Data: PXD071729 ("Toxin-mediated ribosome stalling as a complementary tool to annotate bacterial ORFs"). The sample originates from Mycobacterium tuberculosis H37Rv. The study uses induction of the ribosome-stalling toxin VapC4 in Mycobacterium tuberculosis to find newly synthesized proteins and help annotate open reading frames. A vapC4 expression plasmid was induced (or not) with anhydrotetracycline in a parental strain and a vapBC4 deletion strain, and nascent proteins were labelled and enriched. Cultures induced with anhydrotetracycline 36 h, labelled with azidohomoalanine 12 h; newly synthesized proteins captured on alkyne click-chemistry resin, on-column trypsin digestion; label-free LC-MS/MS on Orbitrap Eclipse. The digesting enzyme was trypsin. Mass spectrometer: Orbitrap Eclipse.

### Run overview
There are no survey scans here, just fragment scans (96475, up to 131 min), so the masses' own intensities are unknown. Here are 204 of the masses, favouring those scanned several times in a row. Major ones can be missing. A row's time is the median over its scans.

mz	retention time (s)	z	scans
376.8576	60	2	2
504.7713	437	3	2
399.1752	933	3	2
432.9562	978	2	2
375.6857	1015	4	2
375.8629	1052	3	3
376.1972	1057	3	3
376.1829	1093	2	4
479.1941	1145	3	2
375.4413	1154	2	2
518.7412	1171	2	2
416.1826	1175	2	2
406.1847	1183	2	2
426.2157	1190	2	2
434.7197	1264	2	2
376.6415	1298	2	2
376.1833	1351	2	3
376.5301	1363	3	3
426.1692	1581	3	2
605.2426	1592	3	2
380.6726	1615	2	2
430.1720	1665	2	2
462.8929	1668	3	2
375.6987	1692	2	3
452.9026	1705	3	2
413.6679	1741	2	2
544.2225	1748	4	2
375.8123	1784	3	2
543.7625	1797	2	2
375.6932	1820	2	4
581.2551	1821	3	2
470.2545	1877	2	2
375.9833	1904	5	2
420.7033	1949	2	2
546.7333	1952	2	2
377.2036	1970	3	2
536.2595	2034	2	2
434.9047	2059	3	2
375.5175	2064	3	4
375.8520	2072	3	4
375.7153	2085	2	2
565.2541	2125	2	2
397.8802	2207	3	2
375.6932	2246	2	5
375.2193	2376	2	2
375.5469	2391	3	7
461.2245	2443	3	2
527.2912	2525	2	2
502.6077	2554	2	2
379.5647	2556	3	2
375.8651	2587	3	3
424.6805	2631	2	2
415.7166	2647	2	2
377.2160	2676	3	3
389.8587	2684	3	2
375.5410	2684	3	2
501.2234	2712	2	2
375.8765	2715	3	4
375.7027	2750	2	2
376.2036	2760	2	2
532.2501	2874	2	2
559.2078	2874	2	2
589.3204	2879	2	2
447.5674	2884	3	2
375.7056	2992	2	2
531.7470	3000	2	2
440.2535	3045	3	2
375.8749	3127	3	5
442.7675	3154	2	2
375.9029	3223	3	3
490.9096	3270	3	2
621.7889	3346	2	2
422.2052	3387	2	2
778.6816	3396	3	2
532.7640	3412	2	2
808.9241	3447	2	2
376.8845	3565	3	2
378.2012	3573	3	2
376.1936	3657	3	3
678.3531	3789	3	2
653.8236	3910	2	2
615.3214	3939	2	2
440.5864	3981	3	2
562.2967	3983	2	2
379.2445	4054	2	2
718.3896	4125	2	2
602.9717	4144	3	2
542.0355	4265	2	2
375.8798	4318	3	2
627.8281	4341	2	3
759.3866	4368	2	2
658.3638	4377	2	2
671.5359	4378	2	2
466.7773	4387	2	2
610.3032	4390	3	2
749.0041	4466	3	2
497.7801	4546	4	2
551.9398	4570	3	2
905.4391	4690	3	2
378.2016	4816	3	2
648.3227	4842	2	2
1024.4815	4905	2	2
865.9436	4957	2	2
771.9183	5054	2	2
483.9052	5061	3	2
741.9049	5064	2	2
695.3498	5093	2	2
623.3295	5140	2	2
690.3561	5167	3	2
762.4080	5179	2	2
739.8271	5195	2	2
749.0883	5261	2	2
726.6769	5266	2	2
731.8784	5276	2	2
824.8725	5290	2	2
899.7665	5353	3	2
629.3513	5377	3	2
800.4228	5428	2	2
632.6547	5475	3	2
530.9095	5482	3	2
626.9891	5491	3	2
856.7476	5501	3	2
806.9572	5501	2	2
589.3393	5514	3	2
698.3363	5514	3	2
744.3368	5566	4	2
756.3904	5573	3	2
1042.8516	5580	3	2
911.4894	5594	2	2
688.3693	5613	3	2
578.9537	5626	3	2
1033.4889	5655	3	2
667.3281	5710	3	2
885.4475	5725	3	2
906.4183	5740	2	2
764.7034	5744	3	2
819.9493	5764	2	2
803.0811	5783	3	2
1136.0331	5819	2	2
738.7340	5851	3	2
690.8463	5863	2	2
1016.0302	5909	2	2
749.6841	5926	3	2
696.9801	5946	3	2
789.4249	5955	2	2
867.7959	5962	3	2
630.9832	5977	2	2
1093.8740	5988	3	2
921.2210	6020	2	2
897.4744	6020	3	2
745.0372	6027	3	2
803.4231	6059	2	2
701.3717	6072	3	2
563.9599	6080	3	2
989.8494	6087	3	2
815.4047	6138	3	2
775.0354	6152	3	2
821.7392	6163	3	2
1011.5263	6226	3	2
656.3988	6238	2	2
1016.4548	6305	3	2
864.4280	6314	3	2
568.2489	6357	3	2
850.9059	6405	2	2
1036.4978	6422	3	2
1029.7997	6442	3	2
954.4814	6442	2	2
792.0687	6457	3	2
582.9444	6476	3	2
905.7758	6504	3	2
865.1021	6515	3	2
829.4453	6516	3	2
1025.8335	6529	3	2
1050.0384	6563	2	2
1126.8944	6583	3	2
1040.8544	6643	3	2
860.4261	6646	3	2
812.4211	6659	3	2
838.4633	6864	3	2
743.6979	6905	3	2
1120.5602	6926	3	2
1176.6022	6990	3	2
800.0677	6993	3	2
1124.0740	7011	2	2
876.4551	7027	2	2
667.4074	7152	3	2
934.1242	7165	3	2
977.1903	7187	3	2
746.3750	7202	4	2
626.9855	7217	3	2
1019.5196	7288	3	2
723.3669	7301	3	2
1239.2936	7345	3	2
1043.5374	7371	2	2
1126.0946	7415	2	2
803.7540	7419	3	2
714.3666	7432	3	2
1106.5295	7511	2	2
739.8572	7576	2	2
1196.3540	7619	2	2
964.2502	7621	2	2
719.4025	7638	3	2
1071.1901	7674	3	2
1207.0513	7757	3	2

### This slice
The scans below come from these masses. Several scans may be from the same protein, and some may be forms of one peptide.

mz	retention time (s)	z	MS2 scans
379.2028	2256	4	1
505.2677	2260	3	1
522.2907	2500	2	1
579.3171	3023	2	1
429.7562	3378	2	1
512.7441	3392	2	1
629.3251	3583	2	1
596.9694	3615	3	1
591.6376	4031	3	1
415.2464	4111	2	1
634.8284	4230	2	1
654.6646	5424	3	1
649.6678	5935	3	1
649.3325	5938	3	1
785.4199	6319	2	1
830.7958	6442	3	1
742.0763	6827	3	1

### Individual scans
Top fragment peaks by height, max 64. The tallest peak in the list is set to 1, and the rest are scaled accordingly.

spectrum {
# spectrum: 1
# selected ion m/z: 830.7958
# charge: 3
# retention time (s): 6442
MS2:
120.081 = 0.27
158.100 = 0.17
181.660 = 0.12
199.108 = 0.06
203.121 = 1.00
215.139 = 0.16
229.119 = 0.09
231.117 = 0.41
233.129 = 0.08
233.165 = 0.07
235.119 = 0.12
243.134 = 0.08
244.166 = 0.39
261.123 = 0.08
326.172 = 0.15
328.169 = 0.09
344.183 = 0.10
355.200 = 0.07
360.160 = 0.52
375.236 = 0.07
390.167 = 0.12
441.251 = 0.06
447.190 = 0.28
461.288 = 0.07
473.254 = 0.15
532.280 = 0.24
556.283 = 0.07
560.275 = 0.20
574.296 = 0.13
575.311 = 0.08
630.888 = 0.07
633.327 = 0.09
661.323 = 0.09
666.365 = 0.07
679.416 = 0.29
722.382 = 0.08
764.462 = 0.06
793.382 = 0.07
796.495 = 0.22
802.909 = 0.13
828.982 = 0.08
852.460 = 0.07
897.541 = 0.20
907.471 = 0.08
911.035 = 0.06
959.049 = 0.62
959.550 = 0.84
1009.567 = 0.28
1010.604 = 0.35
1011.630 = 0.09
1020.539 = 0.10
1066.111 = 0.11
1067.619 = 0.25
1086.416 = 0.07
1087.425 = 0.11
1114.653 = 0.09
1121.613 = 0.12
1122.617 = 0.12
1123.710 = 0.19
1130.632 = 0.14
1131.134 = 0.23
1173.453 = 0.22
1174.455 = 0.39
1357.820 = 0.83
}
Identified fragments:
int. TP 199.108
a2 203.121
int. LT 215.139
int. VE 229.119
b2 231.117
int. PY-CO 233.129
int. PH 235.119
int. EL 243.134
y2 244.166
int. PY 261.123
int. ELT-H2O 326.172
int. ELT 344.183
y3-NH3 355.200
b3 360.160
int. PYE 390.167
int. PYEG 447.190
int. IPHL 461.288
b5-H2O 556.283
int. PYEGI 560.275
b5 574.296
y11(2+) 630.888
y12(2+) 679.416
y14(2+) 764.462
y7 796.495
y15(2+) 828.982
y8 897.541
y17(2+) 959.049
y17(2+) iso1 959.550
b18(2+) 1009.567
y19(2+) 1066.111
y10 1123.710
y20(2+) 1130.632
y20(2+) iso1 1131.134
y12 1357.820
Sequence: MVELTPYEGIPHLITPIITQPK
Confidence: near certain, 99%
Also possible: none
From: DNA translocase FtsK (ftsK, P9WNA3)

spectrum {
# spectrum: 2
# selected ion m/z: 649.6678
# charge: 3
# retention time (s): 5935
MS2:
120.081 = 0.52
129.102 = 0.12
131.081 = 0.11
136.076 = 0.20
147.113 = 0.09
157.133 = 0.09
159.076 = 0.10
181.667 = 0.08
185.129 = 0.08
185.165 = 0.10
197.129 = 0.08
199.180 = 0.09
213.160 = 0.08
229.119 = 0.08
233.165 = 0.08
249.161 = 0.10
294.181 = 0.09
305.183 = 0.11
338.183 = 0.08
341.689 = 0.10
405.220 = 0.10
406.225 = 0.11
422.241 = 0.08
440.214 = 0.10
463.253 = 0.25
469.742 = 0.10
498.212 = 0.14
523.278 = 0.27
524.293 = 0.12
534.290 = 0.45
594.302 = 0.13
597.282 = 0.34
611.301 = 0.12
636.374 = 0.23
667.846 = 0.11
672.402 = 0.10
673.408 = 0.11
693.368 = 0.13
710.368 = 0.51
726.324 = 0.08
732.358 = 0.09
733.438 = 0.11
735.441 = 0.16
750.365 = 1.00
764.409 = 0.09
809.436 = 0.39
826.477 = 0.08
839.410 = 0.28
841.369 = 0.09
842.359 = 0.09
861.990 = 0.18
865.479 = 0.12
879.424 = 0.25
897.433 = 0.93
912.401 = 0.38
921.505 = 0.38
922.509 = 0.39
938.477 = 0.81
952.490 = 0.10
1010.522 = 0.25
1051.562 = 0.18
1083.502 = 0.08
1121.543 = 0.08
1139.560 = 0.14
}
Identified fragments:
imm(F) 120.081
y1-H2O 129.102
a2 131.081
y1 147.113
b2 159.076
y2 294.181
y3-NH3 405.220
y3 422.241
y5 636.374
y6 735.441
b9 841.369
b10 912.401
y8 921.505
y8 iso1 922.509
Sequence: SAANTHMAGAIGEVLTQFK isolated at M+1
Confidence: near certain, 99%
Also possible: none
From: DNA translocase FtsK (ftsK, P9WNA3)

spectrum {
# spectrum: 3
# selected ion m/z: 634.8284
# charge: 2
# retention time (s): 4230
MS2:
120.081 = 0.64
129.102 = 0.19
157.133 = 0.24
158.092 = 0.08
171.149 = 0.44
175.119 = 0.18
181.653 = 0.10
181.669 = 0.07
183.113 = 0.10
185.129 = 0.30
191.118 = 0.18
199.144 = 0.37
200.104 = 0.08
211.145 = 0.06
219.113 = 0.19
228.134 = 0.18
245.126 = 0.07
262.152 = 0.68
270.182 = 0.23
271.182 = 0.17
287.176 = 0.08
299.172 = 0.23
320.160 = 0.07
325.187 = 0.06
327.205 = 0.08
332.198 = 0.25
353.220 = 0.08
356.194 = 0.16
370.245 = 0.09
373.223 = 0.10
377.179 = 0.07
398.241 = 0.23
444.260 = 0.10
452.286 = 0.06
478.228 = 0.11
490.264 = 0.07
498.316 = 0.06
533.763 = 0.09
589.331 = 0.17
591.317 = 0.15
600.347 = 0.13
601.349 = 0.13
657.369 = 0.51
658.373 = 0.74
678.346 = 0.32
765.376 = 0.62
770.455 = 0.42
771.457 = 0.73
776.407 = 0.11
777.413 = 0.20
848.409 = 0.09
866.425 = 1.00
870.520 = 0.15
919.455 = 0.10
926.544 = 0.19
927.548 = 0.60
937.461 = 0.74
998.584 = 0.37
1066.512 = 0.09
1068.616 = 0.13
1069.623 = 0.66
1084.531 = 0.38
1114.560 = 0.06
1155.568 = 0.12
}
Identified fragments:
imm(F) 120.081
a2 157.133
y1-NH3 158.092
y1 175.119
b2 185.129
int. AF-CO 191.118
int. AF 219.113
y2-NH3 245.126
y2 262.152
int. FAT 320.160
b3 332.198
y3 377.179
y4 478.228
y10-H2O(2+) 533.763
b6 591.317
b7 678.346
y7 765.376
y8-H2O 848.409
y8 866.425
y9-H2O 919.455
y9 937.461
y10-H2O 1066.512
y10 1084.531
y11 1155.568
Sequence: LAFATSSLTDSR
Confidence: near certain, 99%
Also possible: none
From: DNA translocase FtsK (ftsK, P9WNA3)
Likely also present: VVAAGVLGGVAPTR, 2+, precursor 633.88. Ions: b2 199.144, b3 270.182, y3 373.223, b5 398.241, y4 444.260, y6 600.347, y7 657.369, y8 770.455, y10 926.544, y12 1068.616

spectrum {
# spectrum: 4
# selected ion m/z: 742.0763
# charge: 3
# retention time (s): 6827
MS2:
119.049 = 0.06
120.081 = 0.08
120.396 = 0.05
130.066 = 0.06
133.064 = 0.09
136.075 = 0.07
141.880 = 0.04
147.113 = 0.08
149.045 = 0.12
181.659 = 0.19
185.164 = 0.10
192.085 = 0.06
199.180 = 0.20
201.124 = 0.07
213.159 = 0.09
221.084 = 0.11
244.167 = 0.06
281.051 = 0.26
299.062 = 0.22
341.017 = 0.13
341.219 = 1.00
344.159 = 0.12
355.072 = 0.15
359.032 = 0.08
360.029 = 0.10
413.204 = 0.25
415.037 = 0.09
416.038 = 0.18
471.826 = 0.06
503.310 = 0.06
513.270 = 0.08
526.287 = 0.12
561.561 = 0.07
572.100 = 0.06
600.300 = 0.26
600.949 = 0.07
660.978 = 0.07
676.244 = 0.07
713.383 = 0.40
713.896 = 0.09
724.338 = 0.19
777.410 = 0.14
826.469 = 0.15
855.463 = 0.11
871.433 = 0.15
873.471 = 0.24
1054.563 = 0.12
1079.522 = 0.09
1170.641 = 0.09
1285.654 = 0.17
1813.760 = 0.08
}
Identified fragments:
imm(Y) 136.075
y1 147.113
a2 185.164
int. SL 201.124
b2 213.159
y2 244.167
y3 341.219
int. PSLD 413.204
y5 513.270
int. PSLDL 526.287
y6 600.300
y7 713.383
y8 826.469
b8-H2O 855.463
b8 873.471
y10 1054.563
b11 1170.641
b12 1285.654
Sequence: IVEGPYTLPSLDLLISGDPPK
Confidence: near certain, 99%
Also possible: none
From: DNA translocase FtsK (ftsK, P9WNA3)

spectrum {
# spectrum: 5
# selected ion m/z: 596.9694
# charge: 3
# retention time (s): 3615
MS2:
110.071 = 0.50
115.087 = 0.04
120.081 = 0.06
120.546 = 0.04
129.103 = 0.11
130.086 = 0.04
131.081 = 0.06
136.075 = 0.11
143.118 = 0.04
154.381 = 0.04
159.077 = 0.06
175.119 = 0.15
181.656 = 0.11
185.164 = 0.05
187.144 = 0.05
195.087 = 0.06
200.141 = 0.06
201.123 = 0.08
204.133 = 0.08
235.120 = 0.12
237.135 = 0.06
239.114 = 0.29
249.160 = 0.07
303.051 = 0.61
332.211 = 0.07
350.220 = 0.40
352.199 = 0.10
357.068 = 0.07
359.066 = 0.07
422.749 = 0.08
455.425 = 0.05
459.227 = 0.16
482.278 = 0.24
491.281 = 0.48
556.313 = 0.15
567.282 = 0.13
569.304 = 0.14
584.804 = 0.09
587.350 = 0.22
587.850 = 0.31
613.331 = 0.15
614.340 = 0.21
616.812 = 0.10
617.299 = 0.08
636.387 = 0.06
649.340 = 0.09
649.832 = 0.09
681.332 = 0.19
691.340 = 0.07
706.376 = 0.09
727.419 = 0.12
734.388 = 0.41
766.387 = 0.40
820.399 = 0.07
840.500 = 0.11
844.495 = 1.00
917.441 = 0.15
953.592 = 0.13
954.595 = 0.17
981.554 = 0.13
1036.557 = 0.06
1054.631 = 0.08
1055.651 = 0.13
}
Identified fragments:
a2 131.081
b2 159.077
y1 175.119
y9(2+) 567.282
y10(2+) 616.812
y11(2+) 681.332
y5 706.376
y13-CH4SO(2+) 734.388
y13(2+) 766.387
Sequence: SAVGIEVPNTDREM(+15.99)VR
Confidence: very likely, 90%
Also possible: none
From: DNA translocase FtsK (ftsK, P9WNA3)

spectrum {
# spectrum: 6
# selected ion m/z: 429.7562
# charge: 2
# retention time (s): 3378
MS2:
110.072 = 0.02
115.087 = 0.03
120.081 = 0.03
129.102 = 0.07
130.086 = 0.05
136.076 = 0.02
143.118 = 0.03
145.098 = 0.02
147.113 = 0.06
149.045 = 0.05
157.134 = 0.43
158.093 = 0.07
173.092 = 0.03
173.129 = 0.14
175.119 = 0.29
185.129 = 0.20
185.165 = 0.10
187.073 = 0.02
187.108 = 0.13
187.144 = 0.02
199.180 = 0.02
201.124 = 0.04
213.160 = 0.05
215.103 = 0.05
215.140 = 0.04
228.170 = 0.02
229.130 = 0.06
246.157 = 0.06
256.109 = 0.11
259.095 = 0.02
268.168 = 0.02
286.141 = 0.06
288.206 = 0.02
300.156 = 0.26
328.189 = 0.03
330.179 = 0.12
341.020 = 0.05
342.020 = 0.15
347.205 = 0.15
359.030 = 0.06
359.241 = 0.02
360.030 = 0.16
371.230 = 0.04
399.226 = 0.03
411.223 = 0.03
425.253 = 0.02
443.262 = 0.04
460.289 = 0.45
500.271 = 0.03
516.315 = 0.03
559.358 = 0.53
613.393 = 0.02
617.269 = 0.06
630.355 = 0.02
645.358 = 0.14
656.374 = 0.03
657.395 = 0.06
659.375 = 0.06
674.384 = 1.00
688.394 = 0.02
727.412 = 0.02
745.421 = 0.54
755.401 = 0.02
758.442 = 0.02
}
Identified fragments:
int. TA-CO 145.098
a2 157.134
y1-NH3 158.093
int. TA 173.092
y1 175.119
b2 185.129
int. VL-CO 185.165
int. AD 187.073
int. DV-CO 187.108
int. LT-CO 187.144
int. VL 213.160
int. DV 215.103
int. LT 215.140
y2-NH3 229.130
y2 246.157
int. ADV 286.141
b3 300.156
int. DVL 328.189
y3-NH3 330.179
y3 347.205
a4 371.230
b4 399.226
y4-NH3 443.262
y4 460.289
y5 559.358
y6-H2O 656.374
y6 674.384
y7-H2O 727.412
y7 745.421
Sequence: LADVLTAR
Confidence: near certain, 99%
Also possible: none
From: DNA translocase FtsK (ftsK, P9WNA3)

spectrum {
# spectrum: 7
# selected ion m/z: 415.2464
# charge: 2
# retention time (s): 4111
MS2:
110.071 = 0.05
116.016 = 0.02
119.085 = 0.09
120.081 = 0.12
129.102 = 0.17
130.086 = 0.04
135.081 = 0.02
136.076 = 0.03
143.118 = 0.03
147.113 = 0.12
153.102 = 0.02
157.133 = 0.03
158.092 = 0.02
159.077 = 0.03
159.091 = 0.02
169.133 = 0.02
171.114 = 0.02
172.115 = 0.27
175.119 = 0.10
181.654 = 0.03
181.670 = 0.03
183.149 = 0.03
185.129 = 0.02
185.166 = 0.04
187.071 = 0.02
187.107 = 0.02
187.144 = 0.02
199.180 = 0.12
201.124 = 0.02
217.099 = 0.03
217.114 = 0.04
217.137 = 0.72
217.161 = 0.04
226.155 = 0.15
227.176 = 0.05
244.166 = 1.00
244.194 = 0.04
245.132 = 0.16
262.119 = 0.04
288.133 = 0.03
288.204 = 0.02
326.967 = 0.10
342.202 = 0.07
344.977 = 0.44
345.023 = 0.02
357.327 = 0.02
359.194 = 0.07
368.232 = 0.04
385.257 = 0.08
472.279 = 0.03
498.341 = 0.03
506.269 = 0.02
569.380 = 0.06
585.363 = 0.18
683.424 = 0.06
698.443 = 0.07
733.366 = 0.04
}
Identified fragments:
y1-H2O 129.102
y1-NH3 130.086
y1 147.113
int. IL-CO 199.180
a2 217.137
y2-H2O 226.155
int. IL 227.176
y2 244.166
b2 245.132
int. LID 342.202
y3 359.194
y4 472.279
y5 585.363
y6 698.443
Sequence: MILIDPK
Confidence: near certain, 99%
Also possible: none
From: DNA translocase FtsK (ftsK, P9WNA3)

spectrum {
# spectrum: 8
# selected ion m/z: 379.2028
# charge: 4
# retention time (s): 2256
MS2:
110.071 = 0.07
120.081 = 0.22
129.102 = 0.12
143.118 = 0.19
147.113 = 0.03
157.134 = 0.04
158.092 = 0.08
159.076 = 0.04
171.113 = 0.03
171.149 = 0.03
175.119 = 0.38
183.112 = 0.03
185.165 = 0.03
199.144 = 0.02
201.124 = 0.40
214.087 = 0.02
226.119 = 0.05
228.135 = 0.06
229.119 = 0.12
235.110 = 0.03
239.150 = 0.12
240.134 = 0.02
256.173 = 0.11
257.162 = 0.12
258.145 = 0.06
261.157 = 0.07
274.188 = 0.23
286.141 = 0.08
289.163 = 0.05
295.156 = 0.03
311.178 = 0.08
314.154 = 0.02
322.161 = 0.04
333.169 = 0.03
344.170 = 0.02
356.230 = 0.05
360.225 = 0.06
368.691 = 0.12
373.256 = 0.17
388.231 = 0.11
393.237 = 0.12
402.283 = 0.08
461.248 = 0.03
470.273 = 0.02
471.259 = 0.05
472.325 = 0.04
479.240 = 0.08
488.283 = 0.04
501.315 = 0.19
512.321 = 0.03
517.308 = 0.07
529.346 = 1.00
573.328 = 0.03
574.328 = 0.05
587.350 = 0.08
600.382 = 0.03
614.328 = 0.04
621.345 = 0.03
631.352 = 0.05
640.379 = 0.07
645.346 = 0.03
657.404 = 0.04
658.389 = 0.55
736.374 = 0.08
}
Identified fragments:
imm(H) 110.071
b2-NH3(2+) 120.081
y1-NH3 158.092
y1 175.119
b2-NH3 239.150
y2-NH3 257.162
y2 274.188
b7(3+) 295.156
b5(2+) 311.178
b8(3+) 333.169
b6(2+) 368.691
b3 393.237
y3 402.283
y4 517.308
y5-NH3 614.328
b5 621.345
y5 631.352
b6 736.374
Sequence: VRHIDDFNDKVR
Confidence: near certain, 99%
Also possible: none
From: DNA translocase FtsK (ftsK, P9WNA3)
Likely also present: TGVLVGGR, 2+, precursor 379.73. Ions: b2 159.076, b3 258.145, y3 289.163, y4 388.231, y5 501.315, y6 600.382, y7 657.404

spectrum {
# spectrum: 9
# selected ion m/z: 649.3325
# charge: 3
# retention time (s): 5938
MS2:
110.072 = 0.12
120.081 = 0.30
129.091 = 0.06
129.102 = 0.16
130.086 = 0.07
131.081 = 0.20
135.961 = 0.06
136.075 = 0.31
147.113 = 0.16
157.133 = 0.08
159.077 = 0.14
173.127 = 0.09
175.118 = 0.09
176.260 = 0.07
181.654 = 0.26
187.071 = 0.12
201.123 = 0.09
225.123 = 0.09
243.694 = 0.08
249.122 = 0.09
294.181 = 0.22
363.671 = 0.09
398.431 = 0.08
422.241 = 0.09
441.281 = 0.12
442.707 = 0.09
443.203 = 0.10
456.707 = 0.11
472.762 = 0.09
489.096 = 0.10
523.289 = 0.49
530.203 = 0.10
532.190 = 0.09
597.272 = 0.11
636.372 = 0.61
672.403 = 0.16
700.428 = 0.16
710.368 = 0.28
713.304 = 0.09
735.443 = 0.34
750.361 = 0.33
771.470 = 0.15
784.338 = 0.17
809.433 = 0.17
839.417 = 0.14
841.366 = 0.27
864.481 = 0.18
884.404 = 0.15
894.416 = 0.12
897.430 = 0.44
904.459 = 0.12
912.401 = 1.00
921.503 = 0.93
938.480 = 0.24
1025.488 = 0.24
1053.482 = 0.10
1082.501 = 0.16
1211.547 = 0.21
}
Identified fragments:
imm(H) 110.072
imm(F) 120.081
y1-H2O 129.102
y1-NH3 130.086
a2 131.081
y1 147.113
b2 159.077
int. GE 187.071
y2 294.181
y3 422.241
b10(2+) 456.707
y4 523.289
b13-H2O(2+) 597.272
y5 636.372
b7 713.304
y6 735.443
b8 784.338
b9 841.366
y7 864.481
a10 884.404
b10 912.401
y8 921.503
b11 1025.488
b12 1082.501
b13 1211.547
Sequence: SAANTHMAGAIGEVLTQFK
Confidence: near certain, 99%
Also possible: none
From: DNA translocase FtsK (ftsK, P9WNA3)

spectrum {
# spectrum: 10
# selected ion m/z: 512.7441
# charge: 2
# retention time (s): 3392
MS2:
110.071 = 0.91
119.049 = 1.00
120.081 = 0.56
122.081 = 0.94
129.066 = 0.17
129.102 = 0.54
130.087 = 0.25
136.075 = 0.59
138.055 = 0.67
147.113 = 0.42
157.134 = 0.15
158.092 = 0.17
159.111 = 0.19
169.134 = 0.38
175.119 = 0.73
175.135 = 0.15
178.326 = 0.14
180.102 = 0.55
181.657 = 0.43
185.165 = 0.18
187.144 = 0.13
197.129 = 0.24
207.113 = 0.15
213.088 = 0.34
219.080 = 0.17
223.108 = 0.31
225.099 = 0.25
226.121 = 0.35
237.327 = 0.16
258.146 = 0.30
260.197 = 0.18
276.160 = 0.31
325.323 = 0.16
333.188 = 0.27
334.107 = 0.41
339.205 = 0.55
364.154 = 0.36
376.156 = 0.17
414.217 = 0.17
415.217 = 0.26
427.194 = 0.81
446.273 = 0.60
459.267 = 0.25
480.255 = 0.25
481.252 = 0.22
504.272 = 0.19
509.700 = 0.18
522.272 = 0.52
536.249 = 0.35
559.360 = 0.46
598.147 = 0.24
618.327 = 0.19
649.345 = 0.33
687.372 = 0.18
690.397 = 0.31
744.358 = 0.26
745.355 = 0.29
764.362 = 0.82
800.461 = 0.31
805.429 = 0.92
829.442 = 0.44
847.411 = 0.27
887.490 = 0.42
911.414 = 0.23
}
Identified fragments:
y1-NH3 158.092
y1 175.119
b2-CH4SO 197.129
b3 376.156
y4 536.249
y5 649.345
y6 764.362
y7 911.414
Sequence: LM(+15.99)DLMETR
Confidence: very likely, 90%
Also possible: none
From: DNA translocase FtsK (ftsK, P9WNA3)

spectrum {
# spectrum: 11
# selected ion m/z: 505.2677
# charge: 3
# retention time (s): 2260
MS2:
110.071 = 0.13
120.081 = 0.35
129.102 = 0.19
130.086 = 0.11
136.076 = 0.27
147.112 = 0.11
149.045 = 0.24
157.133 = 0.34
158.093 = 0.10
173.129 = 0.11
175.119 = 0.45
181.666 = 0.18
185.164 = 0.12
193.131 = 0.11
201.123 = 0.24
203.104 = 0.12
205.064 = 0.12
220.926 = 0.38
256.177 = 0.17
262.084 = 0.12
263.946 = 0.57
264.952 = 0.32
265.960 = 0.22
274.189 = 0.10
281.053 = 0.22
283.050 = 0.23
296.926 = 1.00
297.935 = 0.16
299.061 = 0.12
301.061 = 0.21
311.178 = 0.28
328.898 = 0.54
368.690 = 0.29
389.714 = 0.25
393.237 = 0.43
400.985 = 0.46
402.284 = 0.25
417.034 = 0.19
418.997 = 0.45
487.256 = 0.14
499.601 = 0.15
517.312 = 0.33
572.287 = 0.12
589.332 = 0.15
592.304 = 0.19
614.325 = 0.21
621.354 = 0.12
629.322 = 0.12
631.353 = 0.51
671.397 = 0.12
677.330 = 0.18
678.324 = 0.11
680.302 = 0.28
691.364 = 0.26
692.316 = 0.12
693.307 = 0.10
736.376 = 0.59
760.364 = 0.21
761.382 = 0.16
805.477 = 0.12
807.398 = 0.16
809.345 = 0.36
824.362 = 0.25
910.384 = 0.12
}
Same neutral mass as scan 8, in a different charge state and at about the same time. The peaks in common include scan 8's b5(2+), b6, b6(2+), y1, y2, y3, y4 and y5.
Identified fragments:
imm(H) 110.071
b2-NH3(2+) 120.081
y1-NH3 158.093
y1 175.119
y3-NH3(2+) 193.131
b2 256.177
y2 274.189
b5(2+) 311.178
b6(2+) 368.690
y6(2+) 389.714
b3 393.237
y3 402.284
y4 517.312
y5-NH3 614.325
b5 621.354
y5 631.353
b6 736.376
Sequence: VRHIDDFNDKVR
Confidence: near certain, 99%
Also possible: none
From: DNA translocase FtsK (ftsK, P9WNA3)

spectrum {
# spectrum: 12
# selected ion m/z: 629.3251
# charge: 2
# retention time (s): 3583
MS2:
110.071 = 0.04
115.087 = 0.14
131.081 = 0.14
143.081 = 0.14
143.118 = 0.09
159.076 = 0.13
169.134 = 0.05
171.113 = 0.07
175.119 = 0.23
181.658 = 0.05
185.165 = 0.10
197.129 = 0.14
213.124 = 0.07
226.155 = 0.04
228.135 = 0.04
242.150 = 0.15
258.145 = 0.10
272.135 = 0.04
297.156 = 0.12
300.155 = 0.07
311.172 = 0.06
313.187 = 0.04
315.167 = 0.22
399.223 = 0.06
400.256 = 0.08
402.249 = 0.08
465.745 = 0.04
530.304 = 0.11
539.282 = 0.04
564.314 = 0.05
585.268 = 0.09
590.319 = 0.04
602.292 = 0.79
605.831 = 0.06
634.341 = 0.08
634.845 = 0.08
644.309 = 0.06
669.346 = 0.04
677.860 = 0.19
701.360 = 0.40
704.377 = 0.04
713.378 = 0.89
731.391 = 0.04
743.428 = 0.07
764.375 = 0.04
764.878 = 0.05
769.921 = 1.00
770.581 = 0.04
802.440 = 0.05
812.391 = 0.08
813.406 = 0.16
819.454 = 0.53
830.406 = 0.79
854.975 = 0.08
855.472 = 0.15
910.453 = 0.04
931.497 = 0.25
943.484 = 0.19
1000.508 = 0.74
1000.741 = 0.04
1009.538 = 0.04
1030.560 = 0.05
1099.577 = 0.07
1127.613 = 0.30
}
Identified fragments:
a2 131.081
int. AV-CO 143.118
b2 159.076
int. VP-CO 169.134
int. AV 171.113
y1 175.119
int. VP 197.129
int. AVG 228.135
b3 258.145
y2-H2O 272.135
b4-H2O 297.156
int. GIE 300.155
int. VPN 311.172
b4 315.167
int. VGIE 399.223
b6-H2O 539.282
y5-NH3 585.268
y5 602.292
y6 701.360
y7-H2O 812.391
y7 830.406
y8 943.484
y9 1000.508
y10 1099.577
Sequence: SAVGIEVPNTDR
Confidence: near certain, 99%
Also possible: none
From: DNA translocase FtsK (ftsK, P9WNA3)

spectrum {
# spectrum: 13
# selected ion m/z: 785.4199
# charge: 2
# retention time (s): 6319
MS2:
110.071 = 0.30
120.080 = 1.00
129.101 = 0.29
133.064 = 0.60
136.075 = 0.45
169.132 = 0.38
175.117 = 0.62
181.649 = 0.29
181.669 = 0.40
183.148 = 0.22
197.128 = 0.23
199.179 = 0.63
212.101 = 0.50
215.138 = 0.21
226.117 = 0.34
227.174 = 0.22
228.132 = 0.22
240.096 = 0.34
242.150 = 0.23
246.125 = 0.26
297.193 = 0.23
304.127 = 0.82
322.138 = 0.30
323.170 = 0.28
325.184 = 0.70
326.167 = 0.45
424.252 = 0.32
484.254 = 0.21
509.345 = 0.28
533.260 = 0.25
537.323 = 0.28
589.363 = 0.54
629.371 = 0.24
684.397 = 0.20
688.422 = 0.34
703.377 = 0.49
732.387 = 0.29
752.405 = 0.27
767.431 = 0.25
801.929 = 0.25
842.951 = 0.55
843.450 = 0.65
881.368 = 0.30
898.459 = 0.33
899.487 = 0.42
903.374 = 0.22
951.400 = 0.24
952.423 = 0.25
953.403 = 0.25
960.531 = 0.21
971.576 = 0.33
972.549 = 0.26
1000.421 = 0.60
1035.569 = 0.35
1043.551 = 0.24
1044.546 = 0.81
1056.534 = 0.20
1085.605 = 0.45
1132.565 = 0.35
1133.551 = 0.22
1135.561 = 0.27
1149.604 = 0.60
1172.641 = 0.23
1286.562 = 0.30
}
Identified fragments:
imm(F) 120.080
y1 175.117
b3-H2O 304.127
b3 322.138
y5 589.363
y6 688.422
y9-CH4SO 971.576
y9 1035.569
y10 1149.604
Sequence: SSFVNSM(+15.99)LVSLLTR
Confidence: very likely, 90%
Also possible: none
From: DNA translocase FtsK (ftsK, P9WNA3)

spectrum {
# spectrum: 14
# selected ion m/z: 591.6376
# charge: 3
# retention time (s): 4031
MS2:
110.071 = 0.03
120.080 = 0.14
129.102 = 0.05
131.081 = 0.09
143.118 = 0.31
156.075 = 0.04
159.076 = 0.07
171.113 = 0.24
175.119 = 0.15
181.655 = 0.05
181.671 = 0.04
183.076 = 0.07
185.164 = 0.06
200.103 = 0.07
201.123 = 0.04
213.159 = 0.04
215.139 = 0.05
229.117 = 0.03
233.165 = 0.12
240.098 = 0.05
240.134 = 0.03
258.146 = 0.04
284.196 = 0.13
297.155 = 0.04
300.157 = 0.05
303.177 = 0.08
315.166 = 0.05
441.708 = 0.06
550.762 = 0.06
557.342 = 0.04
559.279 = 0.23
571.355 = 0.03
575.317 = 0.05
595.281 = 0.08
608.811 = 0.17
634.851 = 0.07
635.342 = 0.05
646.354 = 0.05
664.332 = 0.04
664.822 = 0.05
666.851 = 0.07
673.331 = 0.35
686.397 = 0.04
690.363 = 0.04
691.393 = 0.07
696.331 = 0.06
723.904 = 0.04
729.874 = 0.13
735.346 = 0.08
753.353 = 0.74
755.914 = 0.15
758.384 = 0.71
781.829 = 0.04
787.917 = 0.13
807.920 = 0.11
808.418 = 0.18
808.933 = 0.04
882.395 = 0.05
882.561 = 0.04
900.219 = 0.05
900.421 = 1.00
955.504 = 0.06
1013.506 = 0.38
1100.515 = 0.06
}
Compared with scan 5, the neutral mass is about 16.00 Da lighter. Shared peaks include scan 5's b2 and y1. Moved by the same mass, divided by the ion's charge: that scan's y9(2+) to 559.279, y10(2+) to 608.811, y11(2+) to 673.331, y13(2+) to 758.384.
Identified fragments:
a2 131.081
b2 159.076
y1 175.119
b3-H2O 240.134
b3 258.146
b4-H2O 297.155
int. GIE 300.157
b4 315.166
y9-NH3(2+) 550.762
y9(2+) 559.279
y10(2+) 608.811
y11-H2O(2+) 664.332
y11-NH3(2+) 664.822
y11(2+) 673.331
y5 690.363
y12(2+) 729.874
y13(2+) 758.384
y14(2+) 807.920
y14(2+) iso1 808.418
y9-NH3 1100.515
Sequence: SAVGIEVPNTDREMVR
Confidence: near certain, 99%
Also possible: none
From: DNA translocase FtsK (ftsK, P9WNA3)
Likely also present: AVIFGTYEQR, 2+, precursor 592.31. Ions: b2 171.113, b3 284.196, y2 303.177, y4 595.281, y5 696.331, y6 753.353, y7 900.421, y8 1013.506

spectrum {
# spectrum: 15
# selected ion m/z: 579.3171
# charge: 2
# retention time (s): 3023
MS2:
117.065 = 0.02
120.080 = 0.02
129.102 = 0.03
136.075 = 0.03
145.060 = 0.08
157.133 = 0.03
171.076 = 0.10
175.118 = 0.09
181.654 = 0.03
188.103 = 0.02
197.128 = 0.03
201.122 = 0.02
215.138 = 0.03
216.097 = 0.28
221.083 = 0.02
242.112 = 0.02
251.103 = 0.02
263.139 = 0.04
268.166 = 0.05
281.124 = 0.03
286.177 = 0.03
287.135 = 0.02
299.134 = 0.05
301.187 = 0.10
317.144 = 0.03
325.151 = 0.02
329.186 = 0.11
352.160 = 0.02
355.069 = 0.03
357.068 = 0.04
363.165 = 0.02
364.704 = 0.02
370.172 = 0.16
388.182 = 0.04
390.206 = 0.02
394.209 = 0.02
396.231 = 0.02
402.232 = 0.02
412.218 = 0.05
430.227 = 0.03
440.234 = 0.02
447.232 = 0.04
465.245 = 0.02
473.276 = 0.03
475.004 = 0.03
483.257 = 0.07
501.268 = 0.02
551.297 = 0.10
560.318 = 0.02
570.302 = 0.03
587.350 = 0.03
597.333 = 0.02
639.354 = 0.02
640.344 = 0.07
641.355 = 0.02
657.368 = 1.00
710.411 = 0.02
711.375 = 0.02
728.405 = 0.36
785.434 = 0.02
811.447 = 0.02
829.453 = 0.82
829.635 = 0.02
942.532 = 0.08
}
Identified fragments:
a2 117.065
b2 145.060
y1 175.118
a3 188.103
int. IT-H2O 197.128
int. IT 215.138
b3 216.097
int. PLG 268.166
int. AIT 286.177
a4 301.187
b4 329.186
y7(2+) 364.704
y3 390.206
a5 402.232
b5-H2O 412.218
b5 430.227
y4 447.232
b6-H2O 483.257
b6 501.268
y5 560.318
parent-H2O(2+) 570.302
y6-H2O 639.354
y6-NH3 640.344
y6 657.368
y7-NH3 711.375
y7 728.405
y8-H2O 811.447
y8 829.453
y9 942.532
Sequence: SGAITAPLGSQR
Confidence: near certain, 99%
Also possible: none
From: DNA translocase FtsK (ftsK, P9WNA3)

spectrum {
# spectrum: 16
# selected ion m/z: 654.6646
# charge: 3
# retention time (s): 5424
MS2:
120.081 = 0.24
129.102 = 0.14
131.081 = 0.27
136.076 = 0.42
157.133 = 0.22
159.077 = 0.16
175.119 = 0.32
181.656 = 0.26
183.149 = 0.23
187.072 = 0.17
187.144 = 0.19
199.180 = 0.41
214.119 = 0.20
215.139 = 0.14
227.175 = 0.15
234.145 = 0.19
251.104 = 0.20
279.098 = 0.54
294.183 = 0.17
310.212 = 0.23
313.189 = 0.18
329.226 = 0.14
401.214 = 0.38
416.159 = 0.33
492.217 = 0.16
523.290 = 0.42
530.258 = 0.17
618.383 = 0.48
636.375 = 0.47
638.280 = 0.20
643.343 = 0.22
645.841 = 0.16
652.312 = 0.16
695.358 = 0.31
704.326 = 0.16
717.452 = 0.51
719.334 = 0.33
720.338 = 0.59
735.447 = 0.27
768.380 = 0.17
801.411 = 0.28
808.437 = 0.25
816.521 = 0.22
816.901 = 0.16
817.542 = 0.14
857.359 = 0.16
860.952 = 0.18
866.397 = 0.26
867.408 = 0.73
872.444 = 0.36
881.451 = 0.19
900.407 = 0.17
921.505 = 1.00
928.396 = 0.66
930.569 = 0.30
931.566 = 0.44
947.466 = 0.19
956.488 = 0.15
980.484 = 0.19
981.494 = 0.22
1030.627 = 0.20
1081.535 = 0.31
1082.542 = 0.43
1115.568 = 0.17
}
Against scan 9, this peptide measures about 16.00 Da heavier. Recurring here: that scan's b2, y2, y4, y5, y6 and y8. Moved by the same mass: scan 9's b9 to 857.359, b10 to 928.396.
Identified fragments:
imm(F) 120.081
y1-H2O 129.102
a2 131.081
b2 159.077
y2 294.183
int. AGAI 313.189
y4 523.290
y5 636.375
y6 735.447
y15-NH3(2+) 801.411
b9 857.359
a10 900.407
y8 921.505
b10 928.396
parent(2+) 981.494
Sequence: SAANTHM(+15.99)AGAIGEVLTQFK
Confidence: very likely, 90%
Also possible: none
From: DNA translocase FtsK (ftsK, P9WNA3)
Likely also present: YDVNVVGLTLSK, 2+, precursor 654.36. Ions: y2 234.145, b2 279.098, y6 618.383, y7 717.452, y8 816.521, y9 930.569

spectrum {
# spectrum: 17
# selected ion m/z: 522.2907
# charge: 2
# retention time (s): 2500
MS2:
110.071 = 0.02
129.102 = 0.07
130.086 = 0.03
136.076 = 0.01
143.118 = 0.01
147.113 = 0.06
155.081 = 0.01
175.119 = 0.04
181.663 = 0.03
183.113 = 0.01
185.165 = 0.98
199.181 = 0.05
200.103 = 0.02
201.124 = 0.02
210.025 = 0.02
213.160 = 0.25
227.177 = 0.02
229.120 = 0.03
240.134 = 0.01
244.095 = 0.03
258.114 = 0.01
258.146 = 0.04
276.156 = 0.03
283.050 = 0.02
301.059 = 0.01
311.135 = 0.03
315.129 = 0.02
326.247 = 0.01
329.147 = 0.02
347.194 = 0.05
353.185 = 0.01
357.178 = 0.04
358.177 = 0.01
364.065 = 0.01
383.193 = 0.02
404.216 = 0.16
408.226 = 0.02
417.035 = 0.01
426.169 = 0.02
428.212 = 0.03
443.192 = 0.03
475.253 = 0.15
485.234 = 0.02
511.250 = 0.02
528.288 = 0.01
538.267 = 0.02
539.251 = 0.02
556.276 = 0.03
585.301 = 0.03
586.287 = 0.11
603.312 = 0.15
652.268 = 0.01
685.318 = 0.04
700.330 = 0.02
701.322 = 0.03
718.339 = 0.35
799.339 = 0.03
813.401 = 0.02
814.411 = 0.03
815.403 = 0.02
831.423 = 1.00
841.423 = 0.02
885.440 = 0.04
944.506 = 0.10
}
Identified fragments:
y1-H2O 129.102
y1-NH3 130.086
y1 147.113
a2 185.165
int. IL-CO 199.181
int. QA 200.103
int. LD-CO 201.124
b2 213.160
int. IL 227.177
int. LD 229.120
int. DQ 244.095
y2-H2O 258.146
y2 276.156
int. DQA 315.129
b3 326.247
int. AGAE 329.147
y3 347.194
int. LDQ 357.178
y4 404.216
y5 475.253
y6-H2O 585.301
y6-NH3 586.287
y6 603.312
y7-H2O 700.330
y7 718.339
y8 831.423
y9 944.506
Sequence: VILDQAGAEK
Confidence: near certain, 99%
Also possible: none
From: DNA translocase FtsK (ftsK, P9WNA3)

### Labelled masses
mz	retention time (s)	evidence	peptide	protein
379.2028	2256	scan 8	VRHIDDFNDKVR	ftsK
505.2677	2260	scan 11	VRHIDDFNDKVR	ftsK
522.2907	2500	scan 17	VILDQAGAEK	ftsK
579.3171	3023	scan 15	SGAITAPLGSQR	ftsK
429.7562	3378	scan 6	LADVLTAR	ftsK
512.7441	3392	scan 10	LM(+15.99)DLMETR	ftsK
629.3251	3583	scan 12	SAVGIEVPNTDR	ftsK
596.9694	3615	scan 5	SAVGIEVPNTDREM(+15.99)VR	ftsK
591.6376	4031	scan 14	SAVGIEVPNTDREMVR	ftsK
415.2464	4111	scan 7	MILIDPK	ftsK
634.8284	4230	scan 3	LAFATSSLTDSR	ftsK
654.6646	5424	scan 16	SAANTHM(+15.99)AGAIGEVLTQFK	ftsK
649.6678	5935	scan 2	SAANTHMAGAIGEVLTQFK isolated at M+1	ftsK
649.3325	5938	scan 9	SAANTHMAGAIGEVLTQFK	ftsK
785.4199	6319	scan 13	SSFVNSM(+15.99)LVSLLTR	ftsK
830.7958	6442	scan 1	MVELTPYEGIPHLITPIITQPK	ftsK
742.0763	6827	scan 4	IVEGPYTLPSLDLLISGDPPK	ftsK

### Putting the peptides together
- Scans 1, 2, 3, 4, 5, 6, 7, 8, 9, 10, 11, 12, 13, 14, 15, 16 and 17: 13 peptides of DNA translocase FtsK (ftsK, P9WNA3). These scans cover residues 337-357, 360-378, 434-457, 500-513, 521-549, 574-597, 665-686 and 790-797 of its 831 residues.